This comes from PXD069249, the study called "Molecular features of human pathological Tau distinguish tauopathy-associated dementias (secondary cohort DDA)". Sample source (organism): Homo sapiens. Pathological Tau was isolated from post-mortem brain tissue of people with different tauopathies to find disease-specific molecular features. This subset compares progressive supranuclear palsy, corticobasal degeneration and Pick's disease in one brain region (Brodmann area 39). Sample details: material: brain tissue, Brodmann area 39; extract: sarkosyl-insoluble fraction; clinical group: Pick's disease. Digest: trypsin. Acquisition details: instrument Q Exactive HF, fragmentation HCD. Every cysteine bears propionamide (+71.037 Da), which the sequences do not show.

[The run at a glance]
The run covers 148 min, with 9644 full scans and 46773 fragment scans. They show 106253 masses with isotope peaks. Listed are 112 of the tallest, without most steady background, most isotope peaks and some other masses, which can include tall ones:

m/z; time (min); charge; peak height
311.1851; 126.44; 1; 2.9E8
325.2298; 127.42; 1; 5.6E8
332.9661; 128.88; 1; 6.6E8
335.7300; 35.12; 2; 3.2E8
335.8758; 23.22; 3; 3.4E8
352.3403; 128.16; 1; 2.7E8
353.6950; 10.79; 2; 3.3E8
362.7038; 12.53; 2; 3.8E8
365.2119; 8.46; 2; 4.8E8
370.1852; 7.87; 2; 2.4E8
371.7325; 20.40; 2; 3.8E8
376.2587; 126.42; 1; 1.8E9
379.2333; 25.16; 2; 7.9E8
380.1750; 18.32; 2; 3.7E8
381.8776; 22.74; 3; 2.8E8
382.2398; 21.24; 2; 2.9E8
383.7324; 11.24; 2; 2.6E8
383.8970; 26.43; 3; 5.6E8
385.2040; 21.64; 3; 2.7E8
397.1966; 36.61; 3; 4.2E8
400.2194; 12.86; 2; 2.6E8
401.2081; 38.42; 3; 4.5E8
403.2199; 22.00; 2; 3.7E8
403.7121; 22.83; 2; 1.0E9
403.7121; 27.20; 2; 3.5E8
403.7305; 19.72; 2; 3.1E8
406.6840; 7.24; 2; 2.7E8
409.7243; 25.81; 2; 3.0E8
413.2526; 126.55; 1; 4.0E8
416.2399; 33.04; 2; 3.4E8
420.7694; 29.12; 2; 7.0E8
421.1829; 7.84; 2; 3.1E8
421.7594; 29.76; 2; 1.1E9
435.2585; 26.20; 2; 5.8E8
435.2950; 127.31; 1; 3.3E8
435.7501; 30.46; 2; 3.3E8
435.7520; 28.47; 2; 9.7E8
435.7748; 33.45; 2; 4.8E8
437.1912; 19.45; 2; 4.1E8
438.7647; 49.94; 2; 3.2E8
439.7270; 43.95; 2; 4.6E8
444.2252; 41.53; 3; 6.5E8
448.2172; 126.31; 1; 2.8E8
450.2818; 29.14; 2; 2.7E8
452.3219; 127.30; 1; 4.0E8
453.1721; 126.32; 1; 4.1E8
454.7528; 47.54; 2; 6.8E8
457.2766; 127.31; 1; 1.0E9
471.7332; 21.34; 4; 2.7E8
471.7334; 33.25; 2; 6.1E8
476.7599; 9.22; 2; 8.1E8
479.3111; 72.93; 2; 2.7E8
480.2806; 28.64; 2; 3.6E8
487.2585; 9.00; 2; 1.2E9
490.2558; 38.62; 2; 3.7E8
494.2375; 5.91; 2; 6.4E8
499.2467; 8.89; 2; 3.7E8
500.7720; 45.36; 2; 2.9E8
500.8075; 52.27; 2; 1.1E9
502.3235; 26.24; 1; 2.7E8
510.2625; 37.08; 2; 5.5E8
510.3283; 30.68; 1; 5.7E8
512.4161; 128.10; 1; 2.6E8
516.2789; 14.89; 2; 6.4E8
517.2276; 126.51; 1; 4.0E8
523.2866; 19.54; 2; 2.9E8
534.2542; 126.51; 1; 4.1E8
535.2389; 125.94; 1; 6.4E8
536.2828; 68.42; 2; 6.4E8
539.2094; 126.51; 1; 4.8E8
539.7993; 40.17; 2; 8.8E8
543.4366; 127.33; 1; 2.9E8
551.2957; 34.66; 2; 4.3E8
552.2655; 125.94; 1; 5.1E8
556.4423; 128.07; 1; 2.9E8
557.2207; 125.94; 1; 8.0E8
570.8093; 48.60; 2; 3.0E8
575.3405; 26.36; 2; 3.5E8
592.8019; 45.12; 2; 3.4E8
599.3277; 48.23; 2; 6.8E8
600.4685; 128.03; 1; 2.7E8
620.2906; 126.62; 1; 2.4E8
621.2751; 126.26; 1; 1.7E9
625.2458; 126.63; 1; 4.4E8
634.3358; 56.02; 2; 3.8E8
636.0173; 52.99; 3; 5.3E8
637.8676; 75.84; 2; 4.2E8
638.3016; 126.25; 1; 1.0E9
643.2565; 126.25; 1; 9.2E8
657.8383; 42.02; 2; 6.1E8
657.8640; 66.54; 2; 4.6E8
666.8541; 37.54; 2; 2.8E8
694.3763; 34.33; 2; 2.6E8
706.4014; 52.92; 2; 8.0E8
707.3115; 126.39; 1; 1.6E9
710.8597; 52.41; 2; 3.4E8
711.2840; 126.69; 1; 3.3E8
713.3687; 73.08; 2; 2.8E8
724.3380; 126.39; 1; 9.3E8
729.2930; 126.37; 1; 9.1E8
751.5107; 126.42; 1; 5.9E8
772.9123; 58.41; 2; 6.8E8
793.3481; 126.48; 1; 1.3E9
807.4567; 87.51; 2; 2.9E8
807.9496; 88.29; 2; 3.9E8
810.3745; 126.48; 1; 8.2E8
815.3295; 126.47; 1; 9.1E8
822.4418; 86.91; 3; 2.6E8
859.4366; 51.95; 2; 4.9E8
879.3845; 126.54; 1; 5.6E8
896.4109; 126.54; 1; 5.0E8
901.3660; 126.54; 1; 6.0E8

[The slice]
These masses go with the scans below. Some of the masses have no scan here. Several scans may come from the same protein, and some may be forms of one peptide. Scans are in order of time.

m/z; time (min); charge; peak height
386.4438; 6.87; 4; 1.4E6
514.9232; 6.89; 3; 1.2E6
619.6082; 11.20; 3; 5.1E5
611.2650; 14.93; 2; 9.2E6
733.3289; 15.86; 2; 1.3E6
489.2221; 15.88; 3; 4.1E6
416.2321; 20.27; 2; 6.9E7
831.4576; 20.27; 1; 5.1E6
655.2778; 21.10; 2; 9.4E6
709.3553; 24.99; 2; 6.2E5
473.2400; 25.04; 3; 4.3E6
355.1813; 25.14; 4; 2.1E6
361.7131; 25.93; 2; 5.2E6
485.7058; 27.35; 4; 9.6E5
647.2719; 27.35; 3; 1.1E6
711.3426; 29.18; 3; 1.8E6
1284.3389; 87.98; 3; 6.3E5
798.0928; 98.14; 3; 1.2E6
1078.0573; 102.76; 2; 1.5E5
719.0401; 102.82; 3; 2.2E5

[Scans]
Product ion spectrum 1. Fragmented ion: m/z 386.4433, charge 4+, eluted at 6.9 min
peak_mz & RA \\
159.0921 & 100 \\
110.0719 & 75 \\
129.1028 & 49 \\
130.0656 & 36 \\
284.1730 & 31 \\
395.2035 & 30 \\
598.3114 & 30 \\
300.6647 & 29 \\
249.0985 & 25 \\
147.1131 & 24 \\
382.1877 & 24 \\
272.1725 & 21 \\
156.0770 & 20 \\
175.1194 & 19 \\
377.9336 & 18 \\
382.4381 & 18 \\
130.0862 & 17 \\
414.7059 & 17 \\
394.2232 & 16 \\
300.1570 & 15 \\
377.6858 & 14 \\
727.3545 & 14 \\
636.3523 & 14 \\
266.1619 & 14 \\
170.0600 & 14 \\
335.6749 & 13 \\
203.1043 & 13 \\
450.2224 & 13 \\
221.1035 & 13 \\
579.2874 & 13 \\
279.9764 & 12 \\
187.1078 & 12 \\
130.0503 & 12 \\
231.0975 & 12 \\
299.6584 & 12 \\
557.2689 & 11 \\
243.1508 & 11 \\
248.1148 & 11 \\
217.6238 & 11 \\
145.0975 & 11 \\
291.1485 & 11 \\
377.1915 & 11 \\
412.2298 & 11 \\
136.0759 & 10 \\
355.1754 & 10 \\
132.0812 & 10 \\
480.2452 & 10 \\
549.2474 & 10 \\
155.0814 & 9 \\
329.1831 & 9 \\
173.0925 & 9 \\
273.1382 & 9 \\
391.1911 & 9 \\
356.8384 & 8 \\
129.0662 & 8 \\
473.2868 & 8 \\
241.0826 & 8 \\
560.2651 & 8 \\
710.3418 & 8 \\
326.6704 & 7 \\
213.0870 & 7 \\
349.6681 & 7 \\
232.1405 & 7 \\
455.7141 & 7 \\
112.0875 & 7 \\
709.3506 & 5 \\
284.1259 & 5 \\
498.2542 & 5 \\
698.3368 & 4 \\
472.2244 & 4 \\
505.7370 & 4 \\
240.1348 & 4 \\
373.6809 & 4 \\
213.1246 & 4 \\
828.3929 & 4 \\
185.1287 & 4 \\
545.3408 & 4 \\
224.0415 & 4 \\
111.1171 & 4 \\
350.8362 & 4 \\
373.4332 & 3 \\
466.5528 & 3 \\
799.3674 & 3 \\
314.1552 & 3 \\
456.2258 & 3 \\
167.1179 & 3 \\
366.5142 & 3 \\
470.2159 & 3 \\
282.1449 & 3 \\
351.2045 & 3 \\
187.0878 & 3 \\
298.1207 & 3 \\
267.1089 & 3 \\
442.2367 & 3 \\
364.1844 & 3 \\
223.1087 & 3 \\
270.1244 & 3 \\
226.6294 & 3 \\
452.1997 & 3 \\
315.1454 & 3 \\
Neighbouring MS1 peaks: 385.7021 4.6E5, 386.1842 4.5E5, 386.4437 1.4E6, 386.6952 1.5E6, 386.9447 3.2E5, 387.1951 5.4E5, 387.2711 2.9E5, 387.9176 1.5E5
Peptide candidates:
  KKEEEATEWQHK (prob. 0.99)
Protein: Radixin (RDX, P35241)
Matched peaks: 159.09 (W immonium), 110.07 (H immonium), 129.10 (b2²⁺), 284.17 (y2), 395.20 (y3-NH3), 598.31 (y4), 147.11 (y1), 382.19 (precursor-NH3⁴⁺), 382.44 (precursor-NH3⁴⁺ 13C), 130.09 (y1-NH3), 414.71 (y6²⁺), 394.22 (y3-H2O), 727.35 (y5), 266.16 (y2-H2O), 203.10 (int. TE-CO), 450.22 (y7²⁺), 231.10 (int. TE), 299.66 (y4²⁺), 557.27 (b9-H2O²⁺), 145.10 (int. AT-CO), 291.15 (y4-NH3²⁺), 412.23 (y3), 355.18 (y5-H2O²⁺), 155.08 (int. AT-H2O), 173.09 (int. AT), 213.09 (int. TE-H2O), 349.67 (b6-NH3²⁺), 709.35 (y5-H2O), 498.25 (b4-NH3), 698.34 (b6-NH3), 472.22 (y11³⁺), 505.74 (y8-H2O²⁺), 828.39 (y6), 314.16 (b5-NH3²⁺), 364.18 (y5²⁺), 315.15 (int. WQ)

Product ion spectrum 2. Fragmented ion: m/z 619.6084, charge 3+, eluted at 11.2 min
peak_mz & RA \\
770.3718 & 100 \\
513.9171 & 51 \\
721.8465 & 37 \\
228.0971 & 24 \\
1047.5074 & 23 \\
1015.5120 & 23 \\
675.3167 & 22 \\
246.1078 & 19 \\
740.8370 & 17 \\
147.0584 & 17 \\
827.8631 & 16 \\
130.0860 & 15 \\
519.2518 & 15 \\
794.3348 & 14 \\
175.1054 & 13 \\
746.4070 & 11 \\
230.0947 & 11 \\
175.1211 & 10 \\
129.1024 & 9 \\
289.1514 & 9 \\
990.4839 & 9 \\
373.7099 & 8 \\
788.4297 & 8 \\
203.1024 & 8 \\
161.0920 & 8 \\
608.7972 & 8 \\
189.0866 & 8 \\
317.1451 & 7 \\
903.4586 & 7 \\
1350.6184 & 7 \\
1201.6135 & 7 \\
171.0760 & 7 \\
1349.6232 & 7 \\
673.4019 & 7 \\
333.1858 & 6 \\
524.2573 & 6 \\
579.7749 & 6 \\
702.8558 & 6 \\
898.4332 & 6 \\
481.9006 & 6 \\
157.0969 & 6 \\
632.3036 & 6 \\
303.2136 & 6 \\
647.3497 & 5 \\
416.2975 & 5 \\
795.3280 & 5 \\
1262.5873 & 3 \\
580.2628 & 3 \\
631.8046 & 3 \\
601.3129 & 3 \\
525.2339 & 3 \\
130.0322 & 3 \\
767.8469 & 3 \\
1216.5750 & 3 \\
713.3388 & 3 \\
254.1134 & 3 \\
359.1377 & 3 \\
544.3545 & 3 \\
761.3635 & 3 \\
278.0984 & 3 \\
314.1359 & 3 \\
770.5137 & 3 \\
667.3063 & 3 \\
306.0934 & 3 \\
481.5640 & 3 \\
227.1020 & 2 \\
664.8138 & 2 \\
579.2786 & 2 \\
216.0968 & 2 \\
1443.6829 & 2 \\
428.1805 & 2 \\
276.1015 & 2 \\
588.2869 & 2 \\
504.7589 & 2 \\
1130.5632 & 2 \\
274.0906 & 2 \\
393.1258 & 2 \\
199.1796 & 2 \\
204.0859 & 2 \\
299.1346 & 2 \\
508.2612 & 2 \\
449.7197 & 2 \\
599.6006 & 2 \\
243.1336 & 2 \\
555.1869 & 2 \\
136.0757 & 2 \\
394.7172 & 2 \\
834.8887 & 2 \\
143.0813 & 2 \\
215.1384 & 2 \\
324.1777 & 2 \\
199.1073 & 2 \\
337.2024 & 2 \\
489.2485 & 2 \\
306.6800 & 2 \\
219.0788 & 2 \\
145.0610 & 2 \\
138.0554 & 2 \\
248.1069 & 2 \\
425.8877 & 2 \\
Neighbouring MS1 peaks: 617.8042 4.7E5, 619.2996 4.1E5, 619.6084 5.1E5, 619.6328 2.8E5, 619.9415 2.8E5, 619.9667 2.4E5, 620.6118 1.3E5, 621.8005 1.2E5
Peptide candidates:
  TTCMSSQGSDDEQIKR (prob. 0.99)
Protein: Septin-10 (SEPTIN10, Q9P0V9)
Matched peaks: 1047.51 (y9), 675.32 (y12²⁺), 740.84 (y13²⁺), 827.86 (y14²⁺), 175.11 (a2), 175.12 (y1), 990.48 (y8), 788.43 (y6), 203.10 (b2), 903.46 (y7), 1350.62 (y12 13C), 1349.62 (y12), 673.40 (y5), 524.26 (y9²⁺), 579.77 (y10-NH3²⁺), 303.21 (y2), 416.30 (y3), 1262.59 (y11), 631.80 (y11²⁺), 359.14 (b3-H2O), 544.35 (y4), 579.28 (y10-H2O²⁺), 588.29 (y10²⁺), 393.13 (int. CMS), 394.72 (y6²⁺), 337.20 (y5²⁺)
Likely co-fragmented peptide: TSGAPPESNPGDVKGEGTR, 3+, precursor 619.30. Ions: 189.09 (b2), 246.11 (b3), 317.15 (b4), 333.19 (y3), 519.25 (y5), 647.35 (y6), 1015.51 (y10)

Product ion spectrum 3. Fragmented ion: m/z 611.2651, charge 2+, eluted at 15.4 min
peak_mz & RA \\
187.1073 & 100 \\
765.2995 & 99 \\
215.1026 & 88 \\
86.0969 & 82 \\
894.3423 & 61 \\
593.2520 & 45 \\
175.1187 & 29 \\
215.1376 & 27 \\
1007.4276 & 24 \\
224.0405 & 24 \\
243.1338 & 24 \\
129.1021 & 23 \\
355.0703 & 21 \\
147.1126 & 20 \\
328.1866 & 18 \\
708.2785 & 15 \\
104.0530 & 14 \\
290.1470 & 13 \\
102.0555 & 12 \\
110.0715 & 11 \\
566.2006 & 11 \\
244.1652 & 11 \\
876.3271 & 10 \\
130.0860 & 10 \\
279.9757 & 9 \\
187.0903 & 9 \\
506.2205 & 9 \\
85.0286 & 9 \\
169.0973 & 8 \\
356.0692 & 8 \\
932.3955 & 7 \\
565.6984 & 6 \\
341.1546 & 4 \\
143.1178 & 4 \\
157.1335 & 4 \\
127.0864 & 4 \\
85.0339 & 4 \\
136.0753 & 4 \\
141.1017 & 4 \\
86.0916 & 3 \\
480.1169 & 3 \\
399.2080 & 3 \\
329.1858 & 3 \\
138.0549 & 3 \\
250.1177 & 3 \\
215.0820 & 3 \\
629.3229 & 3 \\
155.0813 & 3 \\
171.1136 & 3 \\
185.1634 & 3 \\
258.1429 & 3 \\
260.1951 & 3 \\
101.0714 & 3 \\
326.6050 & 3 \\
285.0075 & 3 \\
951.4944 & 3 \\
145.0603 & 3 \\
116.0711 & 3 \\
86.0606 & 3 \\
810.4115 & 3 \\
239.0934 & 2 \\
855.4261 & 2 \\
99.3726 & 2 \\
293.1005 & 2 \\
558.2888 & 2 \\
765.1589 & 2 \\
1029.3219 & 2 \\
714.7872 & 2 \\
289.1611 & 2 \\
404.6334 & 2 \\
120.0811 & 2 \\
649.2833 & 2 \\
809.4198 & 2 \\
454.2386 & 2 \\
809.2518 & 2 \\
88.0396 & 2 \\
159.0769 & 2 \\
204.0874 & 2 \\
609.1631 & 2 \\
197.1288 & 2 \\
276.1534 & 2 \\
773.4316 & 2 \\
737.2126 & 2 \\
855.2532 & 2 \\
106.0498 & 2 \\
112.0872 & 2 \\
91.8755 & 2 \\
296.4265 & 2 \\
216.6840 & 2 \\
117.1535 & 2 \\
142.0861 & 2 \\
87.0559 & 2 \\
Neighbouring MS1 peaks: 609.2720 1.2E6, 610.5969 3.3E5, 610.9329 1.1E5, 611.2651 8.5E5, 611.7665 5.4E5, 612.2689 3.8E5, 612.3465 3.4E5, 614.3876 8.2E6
Peptide candidates:
  DVLEGDSSEDR (prob. 0.99)
Protein: Brevican core protein (BCAN, Q96GW7)
Matched peaks: 187.11 (a2), 765.30 (y7), 215.10 (b2), 86.10 (L/I immonium), 894.34 (y8), 593.25 (y5), 175.12 (y1), 215.14 (int. LE-CO), 1007.43 (y9), 243.13 (int. LE), 328.19 (b3), 708.28 (y6), 290.15 (y2), 102.06 (E immonium), 876.33 (y8-H2O), 506.22 (y4), 88.04 (a1), 112.09 (R-NH3 immonium)

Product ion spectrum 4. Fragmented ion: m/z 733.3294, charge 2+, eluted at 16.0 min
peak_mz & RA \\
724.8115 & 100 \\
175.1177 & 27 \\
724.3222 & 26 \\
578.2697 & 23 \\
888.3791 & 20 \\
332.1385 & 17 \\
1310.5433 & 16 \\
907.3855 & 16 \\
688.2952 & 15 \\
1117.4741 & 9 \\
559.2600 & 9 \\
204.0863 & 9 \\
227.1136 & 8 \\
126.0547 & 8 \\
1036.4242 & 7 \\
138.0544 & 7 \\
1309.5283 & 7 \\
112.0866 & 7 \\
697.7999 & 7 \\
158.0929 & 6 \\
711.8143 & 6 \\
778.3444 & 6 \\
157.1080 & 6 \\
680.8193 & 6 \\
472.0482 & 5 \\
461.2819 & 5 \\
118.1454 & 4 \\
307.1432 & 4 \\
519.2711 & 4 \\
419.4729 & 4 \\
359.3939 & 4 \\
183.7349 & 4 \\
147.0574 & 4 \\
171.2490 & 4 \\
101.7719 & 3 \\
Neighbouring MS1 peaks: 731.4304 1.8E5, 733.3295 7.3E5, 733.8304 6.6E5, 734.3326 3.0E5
Peptide candidates:
  RSWEEAETQCR (prob. 0.99)
Protein: Brevican core protein (BCAN, Q96GW7)
Matched peaks: 724.81 (precursor-NH3²⁺), 175.12 (y1), 724.32 (precursor-H2O²⁺), 578.27 (y4), 888.38 (b7), 332.14 (y2-NH3), 907.39 (y7), 688.30 (b5), 1117.47 (b9), 559.26 (b4), 227.11 (b2-NH3), 1036.42 (y8), 1309.53 (y10), 112.09 (R-NH3 immonium), 158.09 (y1-NH3), 778.34 (y6), 157.11 (y1-H2O)

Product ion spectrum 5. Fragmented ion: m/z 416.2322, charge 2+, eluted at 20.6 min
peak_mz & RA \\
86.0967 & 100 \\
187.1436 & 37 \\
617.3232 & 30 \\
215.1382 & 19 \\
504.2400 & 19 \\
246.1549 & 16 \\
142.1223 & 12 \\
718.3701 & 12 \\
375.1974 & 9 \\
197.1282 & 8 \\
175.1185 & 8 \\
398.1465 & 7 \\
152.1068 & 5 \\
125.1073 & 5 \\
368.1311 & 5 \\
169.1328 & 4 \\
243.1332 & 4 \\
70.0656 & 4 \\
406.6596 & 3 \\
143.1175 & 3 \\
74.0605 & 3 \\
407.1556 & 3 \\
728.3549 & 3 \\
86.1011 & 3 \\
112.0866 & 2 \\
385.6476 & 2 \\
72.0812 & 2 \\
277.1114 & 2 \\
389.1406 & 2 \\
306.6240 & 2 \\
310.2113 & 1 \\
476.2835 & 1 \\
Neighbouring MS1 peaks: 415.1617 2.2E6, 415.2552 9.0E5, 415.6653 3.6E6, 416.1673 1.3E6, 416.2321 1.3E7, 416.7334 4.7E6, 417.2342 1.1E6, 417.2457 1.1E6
Peptide candidates:
  LTLEEAR (prob. 0.99)
Protein: Brevican core protein (BCAN, Q96GW7)
Matched peaks: 86.10 (L/I immonium), 187.14 (a2), 617.32 (y5), 215.14 (b2), 504.24 (y4), 246.15 (y2), 718.37 (y6), 375.20 (y3), 197.13 (b2-H2O), 175.12 (y1), 243.13 (int. LE), 74.06 (T immonium), 112.09 (R-NH3 immonium), 310.21 (b3-H2O)

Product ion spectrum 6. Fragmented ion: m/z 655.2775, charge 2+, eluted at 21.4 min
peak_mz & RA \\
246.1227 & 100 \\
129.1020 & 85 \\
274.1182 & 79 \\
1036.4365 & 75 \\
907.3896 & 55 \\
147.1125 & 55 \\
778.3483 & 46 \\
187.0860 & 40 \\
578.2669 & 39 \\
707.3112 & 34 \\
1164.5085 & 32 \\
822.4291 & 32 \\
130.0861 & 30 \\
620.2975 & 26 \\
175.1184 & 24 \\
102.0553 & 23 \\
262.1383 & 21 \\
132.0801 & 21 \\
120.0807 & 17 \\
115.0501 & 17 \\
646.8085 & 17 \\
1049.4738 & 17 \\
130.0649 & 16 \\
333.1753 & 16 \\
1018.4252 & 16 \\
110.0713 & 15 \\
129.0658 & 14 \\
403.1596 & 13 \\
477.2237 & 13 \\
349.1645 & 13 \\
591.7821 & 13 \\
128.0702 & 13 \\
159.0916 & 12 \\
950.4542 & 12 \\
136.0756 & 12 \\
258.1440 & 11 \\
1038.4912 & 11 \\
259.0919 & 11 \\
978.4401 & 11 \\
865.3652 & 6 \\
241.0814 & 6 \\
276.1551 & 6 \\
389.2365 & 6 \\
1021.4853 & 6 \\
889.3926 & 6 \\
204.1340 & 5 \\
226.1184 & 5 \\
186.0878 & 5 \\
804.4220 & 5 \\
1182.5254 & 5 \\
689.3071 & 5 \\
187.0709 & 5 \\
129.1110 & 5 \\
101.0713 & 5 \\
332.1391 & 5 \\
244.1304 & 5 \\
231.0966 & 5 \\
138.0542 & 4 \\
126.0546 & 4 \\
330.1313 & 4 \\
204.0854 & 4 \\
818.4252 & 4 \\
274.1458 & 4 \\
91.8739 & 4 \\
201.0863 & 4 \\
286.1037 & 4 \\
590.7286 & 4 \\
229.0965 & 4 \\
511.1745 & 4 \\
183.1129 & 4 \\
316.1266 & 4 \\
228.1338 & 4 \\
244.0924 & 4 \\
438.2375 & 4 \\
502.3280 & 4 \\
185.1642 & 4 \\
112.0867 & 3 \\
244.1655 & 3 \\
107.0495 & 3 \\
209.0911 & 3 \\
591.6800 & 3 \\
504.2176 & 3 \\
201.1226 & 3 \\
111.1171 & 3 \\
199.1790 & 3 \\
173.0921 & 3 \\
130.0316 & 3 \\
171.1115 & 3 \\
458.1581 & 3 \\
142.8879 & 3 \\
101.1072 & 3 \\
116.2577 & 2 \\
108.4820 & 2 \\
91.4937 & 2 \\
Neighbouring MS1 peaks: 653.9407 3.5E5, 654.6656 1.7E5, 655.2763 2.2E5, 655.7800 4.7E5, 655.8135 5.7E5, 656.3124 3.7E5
Against scan 4, the neutral mass is about 156.10 Da lighter. The peaks in common include scan 4's y1, y4, y6, y7 and y8. Shifted by that mass: that scan's b4 to 403.16 (b3 here).
Peptide candidates:
  SWEEAETQCR (prob. 0.99)
Protein: Brevican core protein (BCAN, Q96GW7)
Matched peaks: 246.12 (a2), 274.12 (b2), 1036.44 (y8), 907.39 (y7), 778.35 (y6), 578.27 (y4), 707.31 (y5), 175.12 (y1), 102.06 (E immonium), 1018.43 (y8-H2O), 403.16 (b3), 477.22 (y3), 349.16 (y2), 159.09 (W immonium), 259.09 (int. EE), 241.08 (int. EE-H2O), 689.31 (y5-H2O), 101.07 (Q immonium), 332.14 (y2-NH3), 231.10 (int. ET), 330.13 (int. EEA), 201.09 (int. EA), 316.13 (int. WE), 112.09 (R-NH3 immonium), 173.09 (int. EA-CO)

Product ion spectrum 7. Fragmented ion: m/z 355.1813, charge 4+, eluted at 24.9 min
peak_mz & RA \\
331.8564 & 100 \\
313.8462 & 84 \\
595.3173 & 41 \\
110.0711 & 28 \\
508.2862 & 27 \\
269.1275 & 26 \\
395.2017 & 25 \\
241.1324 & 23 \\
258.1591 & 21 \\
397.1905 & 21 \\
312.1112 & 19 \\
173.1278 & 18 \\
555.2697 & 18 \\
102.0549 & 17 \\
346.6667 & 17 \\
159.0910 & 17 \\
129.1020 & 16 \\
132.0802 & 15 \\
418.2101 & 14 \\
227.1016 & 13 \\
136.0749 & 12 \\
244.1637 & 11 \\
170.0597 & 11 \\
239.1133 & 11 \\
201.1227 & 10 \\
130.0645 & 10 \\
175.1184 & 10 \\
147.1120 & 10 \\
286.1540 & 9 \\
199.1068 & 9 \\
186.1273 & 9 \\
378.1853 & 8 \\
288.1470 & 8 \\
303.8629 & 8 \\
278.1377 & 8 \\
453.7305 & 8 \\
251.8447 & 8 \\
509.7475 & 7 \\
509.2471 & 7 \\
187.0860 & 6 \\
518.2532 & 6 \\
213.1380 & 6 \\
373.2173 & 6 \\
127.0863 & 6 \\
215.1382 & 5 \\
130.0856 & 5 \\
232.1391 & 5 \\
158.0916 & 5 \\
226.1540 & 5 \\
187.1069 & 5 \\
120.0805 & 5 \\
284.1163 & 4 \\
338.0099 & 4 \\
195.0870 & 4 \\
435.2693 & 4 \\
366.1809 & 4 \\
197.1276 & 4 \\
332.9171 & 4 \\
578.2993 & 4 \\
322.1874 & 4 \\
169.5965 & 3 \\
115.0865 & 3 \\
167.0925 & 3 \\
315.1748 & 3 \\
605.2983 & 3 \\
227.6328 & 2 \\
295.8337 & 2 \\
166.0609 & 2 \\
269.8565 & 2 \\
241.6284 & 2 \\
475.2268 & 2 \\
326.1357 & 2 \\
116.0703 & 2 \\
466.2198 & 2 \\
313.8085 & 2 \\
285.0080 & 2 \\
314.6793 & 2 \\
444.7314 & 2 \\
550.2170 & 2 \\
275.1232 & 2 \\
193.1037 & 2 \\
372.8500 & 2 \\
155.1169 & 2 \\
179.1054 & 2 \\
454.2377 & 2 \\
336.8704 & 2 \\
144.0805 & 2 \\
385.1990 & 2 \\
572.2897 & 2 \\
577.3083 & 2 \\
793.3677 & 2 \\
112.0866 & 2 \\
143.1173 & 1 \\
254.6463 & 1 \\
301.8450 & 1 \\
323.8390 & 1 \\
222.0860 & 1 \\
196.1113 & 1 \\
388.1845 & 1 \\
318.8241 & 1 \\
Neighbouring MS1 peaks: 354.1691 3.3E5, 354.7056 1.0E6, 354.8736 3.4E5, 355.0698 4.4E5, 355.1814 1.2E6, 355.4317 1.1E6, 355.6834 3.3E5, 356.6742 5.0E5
Peptide candidates:
  WVPEITHHCPK (prob. 0.99)
Protein: Cell division control protein 42 homolog (CDC42, P60953)
Matched peaks: 110.07 (H immonium), 258.16 (a2), 397.19 (y6²⁺), 555.27 (y4), 102.05 (E immonium), 346.67 (y5²⁺), 159.09 (W immonium), 129.10 (y1-H2O), 418.21 (y3), 244.16 (y2), 147.11 (y1), 286.15 (b2), 378.19 (y9³⁺), 278.14 (y4²⁺), 453.73 (y7²⁺), 509.75 (y8-H2O²⁺ 13C), 509.25 (y8-H2O²⁺), 518.25 (y8²⁺), 130.09 (y1-NH3), 226.15 (y2-H2O), 444.73 (y7-H2O²⁺), 550.22 (int. THHC), 793.37 (y6), 388.18 (y6-H2O²⁺)

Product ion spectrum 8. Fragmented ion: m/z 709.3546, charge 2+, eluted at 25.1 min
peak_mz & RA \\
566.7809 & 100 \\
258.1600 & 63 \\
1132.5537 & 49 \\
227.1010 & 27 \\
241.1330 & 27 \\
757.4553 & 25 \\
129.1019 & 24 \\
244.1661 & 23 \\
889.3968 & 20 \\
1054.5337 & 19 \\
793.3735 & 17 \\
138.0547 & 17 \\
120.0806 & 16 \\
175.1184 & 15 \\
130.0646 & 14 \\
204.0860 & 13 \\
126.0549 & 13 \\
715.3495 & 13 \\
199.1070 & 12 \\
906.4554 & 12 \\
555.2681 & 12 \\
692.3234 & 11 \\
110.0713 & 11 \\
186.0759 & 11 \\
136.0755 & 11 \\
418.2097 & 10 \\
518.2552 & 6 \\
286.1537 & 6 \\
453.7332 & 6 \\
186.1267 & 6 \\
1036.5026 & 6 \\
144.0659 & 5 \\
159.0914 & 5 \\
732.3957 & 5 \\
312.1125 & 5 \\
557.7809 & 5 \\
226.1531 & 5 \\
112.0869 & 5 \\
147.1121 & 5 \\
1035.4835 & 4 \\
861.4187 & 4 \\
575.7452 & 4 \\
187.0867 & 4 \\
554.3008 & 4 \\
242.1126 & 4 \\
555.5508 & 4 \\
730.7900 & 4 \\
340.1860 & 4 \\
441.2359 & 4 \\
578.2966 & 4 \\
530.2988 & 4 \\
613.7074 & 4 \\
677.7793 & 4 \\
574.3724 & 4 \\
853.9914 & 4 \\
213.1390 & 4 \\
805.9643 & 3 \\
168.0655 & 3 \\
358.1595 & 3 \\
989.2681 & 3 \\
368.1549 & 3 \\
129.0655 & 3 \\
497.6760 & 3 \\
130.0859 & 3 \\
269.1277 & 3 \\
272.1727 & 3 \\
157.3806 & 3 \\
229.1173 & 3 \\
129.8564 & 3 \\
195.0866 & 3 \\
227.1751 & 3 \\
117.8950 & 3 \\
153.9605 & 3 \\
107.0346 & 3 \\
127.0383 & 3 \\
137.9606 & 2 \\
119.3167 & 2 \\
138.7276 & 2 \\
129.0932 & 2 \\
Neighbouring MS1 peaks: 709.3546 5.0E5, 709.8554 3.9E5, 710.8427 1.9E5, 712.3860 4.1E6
The same neutral mass as scan 7, at another charge and at about the same time. Shared peaks include that scan's b2, y1, y2, y3, y4, y6, y7²⁺ and y8²⁺.
Peptide candidates:
  WVPEITHHCPK (prob. 0.99)
Protein: Cell division control protein 42 homolog (CDC42, P60953)
Matched peaks: 566.78 (y9²⁺), 258.16 (a2), 1132.55 (y9), 227.10 (int. PE), 129.10 (y1-H2O), 244.17 (y2), 793.37 (y6), 715.35 (int. PEITHH), 199.11 (int. PE-CO), 906.46 (y7), 555.27 (y4), 692.32 (y5), 110.07 (H immonium), 418.21 (y3), 518.26 (y8²⁺), 286.15 (b2), 453.73 (y7²⁺), 159.09 (W immonium), 312.11 (int. HC), 557.78 (y9-H2O²⁺), 226.15 (y2-H2O), 147.11 (y1), 340.19 (int. PEI), 130.09 (y1-NH3)

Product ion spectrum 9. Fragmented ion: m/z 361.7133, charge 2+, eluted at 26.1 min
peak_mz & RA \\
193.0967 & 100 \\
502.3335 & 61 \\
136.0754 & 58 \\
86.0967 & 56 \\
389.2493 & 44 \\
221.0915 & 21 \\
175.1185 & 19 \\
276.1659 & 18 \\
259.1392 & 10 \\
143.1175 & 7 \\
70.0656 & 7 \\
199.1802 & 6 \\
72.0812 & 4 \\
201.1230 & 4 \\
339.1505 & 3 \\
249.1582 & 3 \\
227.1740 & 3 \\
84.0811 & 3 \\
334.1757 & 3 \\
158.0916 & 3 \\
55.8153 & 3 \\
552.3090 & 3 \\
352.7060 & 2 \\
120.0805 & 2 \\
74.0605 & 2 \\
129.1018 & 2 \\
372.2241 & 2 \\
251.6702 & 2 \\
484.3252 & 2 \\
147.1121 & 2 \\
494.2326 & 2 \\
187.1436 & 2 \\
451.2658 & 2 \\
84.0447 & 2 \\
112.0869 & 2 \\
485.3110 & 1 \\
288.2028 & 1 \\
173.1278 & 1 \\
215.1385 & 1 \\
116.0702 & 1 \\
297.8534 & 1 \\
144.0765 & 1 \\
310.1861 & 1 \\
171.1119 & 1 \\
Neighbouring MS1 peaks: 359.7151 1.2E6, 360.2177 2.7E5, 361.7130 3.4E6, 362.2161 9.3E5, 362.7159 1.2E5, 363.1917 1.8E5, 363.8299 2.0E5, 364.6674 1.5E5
Peptide candidates: no confident match

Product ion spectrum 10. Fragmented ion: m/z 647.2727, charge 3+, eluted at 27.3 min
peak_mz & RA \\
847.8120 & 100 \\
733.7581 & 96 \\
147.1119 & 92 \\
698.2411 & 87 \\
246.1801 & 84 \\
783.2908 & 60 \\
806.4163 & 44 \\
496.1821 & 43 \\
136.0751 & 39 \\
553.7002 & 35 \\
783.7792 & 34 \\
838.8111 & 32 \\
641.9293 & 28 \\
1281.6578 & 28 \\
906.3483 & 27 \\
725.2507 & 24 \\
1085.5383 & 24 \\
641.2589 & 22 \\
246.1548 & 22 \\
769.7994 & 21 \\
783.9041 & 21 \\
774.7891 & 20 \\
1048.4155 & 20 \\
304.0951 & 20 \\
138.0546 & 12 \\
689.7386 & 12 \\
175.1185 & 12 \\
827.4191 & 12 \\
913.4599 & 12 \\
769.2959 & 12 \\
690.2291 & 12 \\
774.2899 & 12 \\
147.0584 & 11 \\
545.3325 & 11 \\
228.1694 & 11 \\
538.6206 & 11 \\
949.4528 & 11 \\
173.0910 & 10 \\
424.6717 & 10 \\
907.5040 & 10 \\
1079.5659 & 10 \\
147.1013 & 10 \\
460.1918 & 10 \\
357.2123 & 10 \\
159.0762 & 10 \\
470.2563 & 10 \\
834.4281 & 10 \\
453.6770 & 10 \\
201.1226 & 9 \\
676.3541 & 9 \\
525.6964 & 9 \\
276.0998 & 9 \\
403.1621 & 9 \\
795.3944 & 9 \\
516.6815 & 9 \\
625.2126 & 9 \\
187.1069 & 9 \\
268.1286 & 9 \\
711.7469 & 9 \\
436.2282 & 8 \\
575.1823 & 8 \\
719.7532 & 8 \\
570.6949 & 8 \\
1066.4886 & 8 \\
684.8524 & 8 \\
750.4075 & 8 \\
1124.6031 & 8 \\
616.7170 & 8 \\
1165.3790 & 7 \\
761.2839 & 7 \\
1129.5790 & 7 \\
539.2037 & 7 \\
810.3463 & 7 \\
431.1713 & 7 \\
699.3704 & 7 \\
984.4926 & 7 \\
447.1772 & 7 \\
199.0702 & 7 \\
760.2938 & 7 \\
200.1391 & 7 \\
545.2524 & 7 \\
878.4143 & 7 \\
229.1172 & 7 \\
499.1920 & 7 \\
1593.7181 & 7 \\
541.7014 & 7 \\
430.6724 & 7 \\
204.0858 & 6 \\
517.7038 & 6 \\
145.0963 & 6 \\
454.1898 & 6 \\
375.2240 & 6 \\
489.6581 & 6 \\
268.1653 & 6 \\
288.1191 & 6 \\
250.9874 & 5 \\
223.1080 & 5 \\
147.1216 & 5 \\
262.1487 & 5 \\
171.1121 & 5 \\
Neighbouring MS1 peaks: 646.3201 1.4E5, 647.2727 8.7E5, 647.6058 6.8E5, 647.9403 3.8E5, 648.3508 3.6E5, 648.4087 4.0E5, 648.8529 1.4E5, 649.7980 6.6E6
Peptide candidates:
  CEVQHGIDDSSDAVEVK plus a calcium ion in place of two protons (+37.947 Da), site not determined (prob. 0.90)
Protein: Brevican core protein (BCAN, Q96GW7)
Matched peaks: 847.81 (b15²⁺), 733.76 (b13²⁺), 147.11 (y1), 698.24 (b12²⁺), 246.18 (y2), 783.29 (b14²⁺), 496.18 (b8²⁺), 553.70 (b9²⁺), 838.81 (b15-H2O²⁺), 725.25 (b13-NH3²⁺), 641.26 (precursor-H2O³⁺), 774.79 (b14-NH3²⁺), 304.10 (b2), 774.29 (b14-H2O²⁺), 147.06 (a1), 545.33 (y5), 228.17 (y2-H2O), 949.45 (y9), 357.21 (y3-H2O), 834.43 (y8), 201.12 (int. EV-CO), 276.10 (a2), 403.16 (b3), 436.23 (int. QHGI), 810.35 (y15-NH3²⁺), 229.12 (int. EV), 375.22 (y3), 171.11 (int. GI)

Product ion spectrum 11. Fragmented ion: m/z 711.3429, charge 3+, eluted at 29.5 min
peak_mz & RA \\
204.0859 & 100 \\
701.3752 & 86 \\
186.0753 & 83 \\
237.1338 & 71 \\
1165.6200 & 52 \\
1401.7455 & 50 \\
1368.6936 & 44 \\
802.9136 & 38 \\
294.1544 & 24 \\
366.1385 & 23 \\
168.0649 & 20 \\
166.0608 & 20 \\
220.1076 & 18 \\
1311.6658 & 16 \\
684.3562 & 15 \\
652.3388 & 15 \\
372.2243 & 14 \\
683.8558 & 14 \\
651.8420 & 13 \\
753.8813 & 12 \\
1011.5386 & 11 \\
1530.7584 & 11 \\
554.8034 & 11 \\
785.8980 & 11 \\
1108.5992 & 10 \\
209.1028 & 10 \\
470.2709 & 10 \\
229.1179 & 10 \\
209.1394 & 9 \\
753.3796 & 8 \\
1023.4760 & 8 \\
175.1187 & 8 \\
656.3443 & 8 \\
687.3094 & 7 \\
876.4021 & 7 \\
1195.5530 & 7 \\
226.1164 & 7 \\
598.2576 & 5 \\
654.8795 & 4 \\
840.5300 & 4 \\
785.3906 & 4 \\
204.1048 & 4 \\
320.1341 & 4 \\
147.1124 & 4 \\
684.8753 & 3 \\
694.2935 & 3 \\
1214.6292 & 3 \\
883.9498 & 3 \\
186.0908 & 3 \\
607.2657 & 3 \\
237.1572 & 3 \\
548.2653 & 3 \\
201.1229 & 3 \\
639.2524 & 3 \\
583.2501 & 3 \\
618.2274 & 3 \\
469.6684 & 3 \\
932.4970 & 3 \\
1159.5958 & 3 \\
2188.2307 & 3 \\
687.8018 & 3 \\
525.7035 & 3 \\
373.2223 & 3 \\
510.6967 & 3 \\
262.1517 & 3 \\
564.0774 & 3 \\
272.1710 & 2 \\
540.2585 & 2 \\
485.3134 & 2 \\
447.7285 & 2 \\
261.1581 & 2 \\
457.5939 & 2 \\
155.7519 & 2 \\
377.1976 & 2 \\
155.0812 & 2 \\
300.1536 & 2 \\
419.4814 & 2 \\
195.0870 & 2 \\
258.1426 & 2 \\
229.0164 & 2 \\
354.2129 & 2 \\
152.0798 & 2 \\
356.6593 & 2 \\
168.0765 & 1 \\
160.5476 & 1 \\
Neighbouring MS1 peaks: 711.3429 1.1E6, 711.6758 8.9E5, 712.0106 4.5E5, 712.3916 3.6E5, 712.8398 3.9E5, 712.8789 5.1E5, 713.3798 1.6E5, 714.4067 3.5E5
Peptide candidates:
  VHGPPTETLPTPR with O-linked sugar of composition HexNAc2Hex2 (+730.264 Da) (unlocalised) (prob. 0.90)
Protein: Brevican core protein (BCAN, Q96GW7)
Matched peaks: 204.09 (ox HexNAc), 701.38 (Y0²⁺), 186.08 (ox HexNAc-H2O), 237.13 (b2), 1165.62 (y11), 1401.75 (Y0), 802.91 (Y1²⁺), 294.15 (b3), 366.14 (ox HexHexNAc), 168.06 (ox HexNAc-2H2O), 652.34 (y12²⁺ 13C), 651.84 (y12²⁺), 1011.54 (y9), 554.80 (y10²⁺), 1108.60 (y10), 470.27 (y4), 209.14 (a2), 175.12 (y1), 373.22 (y3), 272.17 (y2), 155.08 (int. GP), 195.09 (int. HG)

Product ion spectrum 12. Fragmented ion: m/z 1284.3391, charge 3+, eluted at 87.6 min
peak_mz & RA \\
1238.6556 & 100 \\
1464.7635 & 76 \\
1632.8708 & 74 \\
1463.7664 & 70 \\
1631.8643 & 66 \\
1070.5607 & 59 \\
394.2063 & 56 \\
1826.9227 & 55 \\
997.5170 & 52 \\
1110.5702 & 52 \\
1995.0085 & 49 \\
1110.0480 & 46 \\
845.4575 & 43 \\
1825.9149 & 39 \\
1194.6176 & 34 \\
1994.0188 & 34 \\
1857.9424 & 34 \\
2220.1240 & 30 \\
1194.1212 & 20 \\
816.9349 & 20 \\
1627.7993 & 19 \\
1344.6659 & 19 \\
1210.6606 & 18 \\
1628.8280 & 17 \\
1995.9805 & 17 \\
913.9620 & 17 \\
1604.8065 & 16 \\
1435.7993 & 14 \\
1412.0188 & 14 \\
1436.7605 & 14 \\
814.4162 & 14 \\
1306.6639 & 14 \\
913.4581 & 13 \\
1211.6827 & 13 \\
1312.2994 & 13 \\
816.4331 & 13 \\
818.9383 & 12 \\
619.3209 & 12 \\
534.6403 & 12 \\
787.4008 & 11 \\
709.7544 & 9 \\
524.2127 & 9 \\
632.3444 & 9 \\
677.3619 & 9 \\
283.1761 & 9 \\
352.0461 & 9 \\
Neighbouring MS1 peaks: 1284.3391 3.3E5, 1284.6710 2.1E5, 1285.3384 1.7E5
Peptide candidates: not identified

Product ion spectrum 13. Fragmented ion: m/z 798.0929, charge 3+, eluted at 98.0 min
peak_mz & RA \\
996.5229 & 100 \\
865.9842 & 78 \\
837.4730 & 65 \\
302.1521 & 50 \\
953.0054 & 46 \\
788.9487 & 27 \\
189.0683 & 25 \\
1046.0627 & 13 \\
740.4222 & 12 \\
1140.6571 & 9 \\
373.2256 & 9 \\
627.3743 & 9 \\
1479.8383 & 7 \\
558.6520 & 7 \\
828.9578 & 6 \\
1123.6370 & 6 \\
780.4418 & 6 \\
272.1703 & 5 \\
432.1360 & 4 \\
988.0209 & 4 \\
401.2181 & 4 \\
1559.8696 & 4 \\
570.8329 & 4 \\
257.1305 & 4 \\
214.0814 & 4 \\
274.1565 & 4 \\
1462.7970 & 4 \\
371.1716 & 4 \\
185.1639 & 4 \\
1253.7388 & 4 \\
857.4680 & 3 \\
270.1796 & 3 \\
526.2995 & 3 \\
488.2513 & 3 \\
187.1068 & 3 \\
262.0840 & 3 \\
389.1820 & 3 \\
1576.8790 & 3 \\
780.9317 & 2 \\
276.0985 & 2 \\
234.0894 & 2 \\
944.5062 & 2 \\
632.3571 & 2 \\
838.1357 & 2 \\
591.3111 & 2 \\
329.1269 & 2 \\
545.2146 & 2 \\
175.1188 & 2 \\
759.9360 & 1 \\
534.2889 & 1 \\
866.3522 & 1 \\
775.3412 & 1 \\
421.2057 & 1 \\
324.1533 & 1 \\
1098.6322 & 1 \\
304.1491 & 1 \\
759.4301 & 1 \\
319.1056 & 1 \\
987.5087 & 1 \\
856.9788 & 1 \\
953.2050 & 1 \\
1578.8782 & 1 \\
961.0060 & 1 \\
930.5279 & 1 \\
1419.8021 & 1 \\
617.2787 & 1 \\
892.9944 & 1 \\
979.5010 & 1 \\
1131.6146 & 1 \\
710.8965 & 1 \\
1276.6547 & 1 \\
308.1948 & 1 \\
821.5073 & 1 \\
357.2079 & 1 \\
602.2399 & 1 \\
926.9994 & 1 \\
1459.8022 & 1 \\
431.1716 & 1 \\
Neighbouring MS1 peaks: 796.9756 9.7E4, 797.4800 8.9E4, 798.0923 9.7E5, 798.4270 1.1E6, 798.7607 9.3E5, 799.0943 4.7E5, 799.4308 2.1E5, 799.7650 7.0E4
Peptide candidates:
  MGLVSCGPPPELPLAQVFGRPR (prob. 0.99)
Protein: Brevican core protein (BCAN, Q96GW7)
Matched peaks: 996.52 (y18²⁺), 865.98 (y16²⁺), 837.47 (y15²⁺), 302.15 (b3), 953.01 (y17²⁺), 788.95 (y14²⁺), 189.07 (b2), 1046.06 (y19²⁺), 740.42 (y13²⁺), 1140.66 (y10), 373.23 (a4), 627.37 (y11²⁺), 1479.84 (y13), 828.96 (y15-NH3²⁺), 1123.64 (y10-NH3), 780.44 (y14-NH3²⁺), 272.17 (y2), 401.22 (b4), 1559.87 (y14-NH3), 570.83 (y10²⁺), 274.16 (a3), 1462.80 (y13-NH3), 1253.74 (y11), 857.47 (y16-NH3²⁺), 270.18 (int. GLV), 488.25 (b5), 187.11 (int. VS), 262.08 (int. SC), 1576.88 (y14), 234.09 (int. SC-CO), 632.36 (y5), 329.13 (int. CGP), 175.12 (y1), 534.29 (int. PPPEL), 421.21 (int. PPPE), 324.15 (int. PPE), 319.11 (int. SCG), 987.51 (y18-H2O²⁺), 856.98 (y16-H2O²⁺), 930.53 (y8)

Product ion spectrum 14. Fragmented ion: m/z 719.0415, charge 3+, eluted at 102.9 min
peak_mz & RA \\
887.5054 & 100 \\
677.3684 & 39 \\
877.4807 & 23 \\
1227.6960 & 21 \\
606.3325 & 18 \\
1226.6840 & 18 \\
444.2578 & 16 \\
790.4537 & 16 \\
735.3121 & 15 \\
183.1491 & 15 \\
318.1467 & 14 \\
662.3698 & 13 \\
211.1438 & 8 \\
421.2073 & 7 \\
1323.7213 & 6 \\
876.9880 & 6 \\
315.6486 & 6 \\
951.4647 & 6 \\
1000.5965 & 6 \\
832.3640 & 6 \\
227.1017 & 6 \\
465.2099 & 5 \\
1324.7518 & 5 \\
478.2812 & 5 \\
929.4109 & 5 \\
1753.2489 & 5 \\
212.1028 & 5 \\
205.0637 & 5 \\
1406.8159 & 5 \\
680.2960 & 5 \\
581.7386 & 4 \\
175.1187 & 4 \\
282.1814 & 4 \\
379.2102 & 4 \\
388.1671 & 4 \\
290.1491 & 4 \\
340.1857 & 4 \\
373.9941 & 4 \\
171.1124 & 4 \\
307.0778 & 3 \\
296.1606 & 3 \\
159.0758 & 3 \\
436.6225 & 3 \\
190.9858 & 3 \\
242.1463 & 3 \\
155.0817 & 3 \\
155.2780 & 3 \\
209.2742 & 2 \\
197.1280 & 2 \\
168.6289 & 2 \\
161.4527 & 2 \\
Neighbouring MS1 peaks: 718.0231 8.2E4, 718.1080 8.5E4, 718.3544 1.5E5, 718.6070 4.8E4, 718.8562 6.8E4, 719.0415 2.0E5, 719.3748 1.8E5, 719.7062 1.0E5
Peptide candidates:
  M[Oxidation]GLVSCGPPPELPLAQVFGR (prob. 0.99)
Protein: Brevican core protein (BCAN, Q96GW7)
Matched peaks: 887.51 (y8), 677.37 (y6), 1227.70 (y11 13C), 606.33 (y5), 1226.68 (y11), 444.26 (y8²⁺), 790.45 (y7), 735.31 (b7), 183.15 (int. LP-CO), 318.15 (b3), 662.37 (y12²⁺), 211.14 (int. LP), 421.21 (int. PPPE), 1323.72 (y12), 1000.60 (y9), 832.36 (b8), 227.10 (int. PE), 478.28 (y4), 929.41 (b9), 205.06 (b2), 175.12 (y1), 282.18 (int. PLA), 379.21 (y3), 290.15 (a3), 340.19 (int. PEL), 171.11 (int. GL), 155.08 (int. GP)

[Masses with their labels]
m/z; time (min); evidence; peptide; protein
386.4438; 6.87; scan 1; KKEEEATEWQHK; RDX
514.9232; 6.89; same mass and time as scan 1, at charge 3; KKEEEATEWQHK; RDX
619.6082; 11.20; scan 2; TTCMSSQGSDDEQIKR; SEPTIN10
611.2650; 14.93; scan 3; DVLEGDSSEDR; BCAN
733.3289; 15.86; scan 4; RSWEEAETQCR; BCAN
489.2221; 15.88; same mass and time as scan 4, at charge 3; RSWEEAETQCR; BCAN
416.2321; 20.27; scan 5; LTLEEAR; BCAN
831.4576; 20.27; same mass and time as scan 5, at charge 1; LTLEEAR; BCAN
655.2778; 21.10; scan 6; SWEEAETQCR; BCAN
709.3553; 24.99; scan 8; WVPEITHHCPK; CDC42
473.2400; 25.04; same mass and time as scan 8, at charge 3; WVPEITHHCPK; CDC42
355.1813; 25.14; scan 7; WVPEITHHCPK; CDC42
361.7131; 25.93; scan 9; unknown; -
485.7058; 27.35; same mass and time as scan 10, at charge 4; CEVQHGIDDSSDAVEVK with a calcium ion in place of two protons (+37.947 Da) (unlocalised); BCAN
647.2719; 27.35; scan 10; CEVQHGIDDSSDAVEVK, carrying a calcium ion in place of two protons (+37.947 Da) at an undetermined site; BCAN
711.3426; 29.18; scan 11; VHGPPTETLPTPR + O-linked sugar of composition HexNAc2Hex2 (+730.264 Da) (site open); BCAN
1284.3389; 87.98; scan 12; unknown; -
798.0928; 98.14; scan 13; MGLVSCGPPPELPLAQVFGRPR; BCAN
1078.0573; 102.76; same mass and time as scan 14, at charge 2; M[Oxidation]GLVSCGPPPELPLAQVFGR; BCAN
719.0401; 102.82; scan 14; M[Oxidation]GLVSCGPPPELPLAQVFGR; BCAN

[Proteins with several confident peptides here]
- Scans 3, 4, 5, 6, 10, 11, 13 and 14: 8 peptides of Brevican core protein (BCAN, Q96GW7). These scans cover residues 23-33, 137-153, 268-274, 535-547, 707-717 and 810-831 of its 911 residues.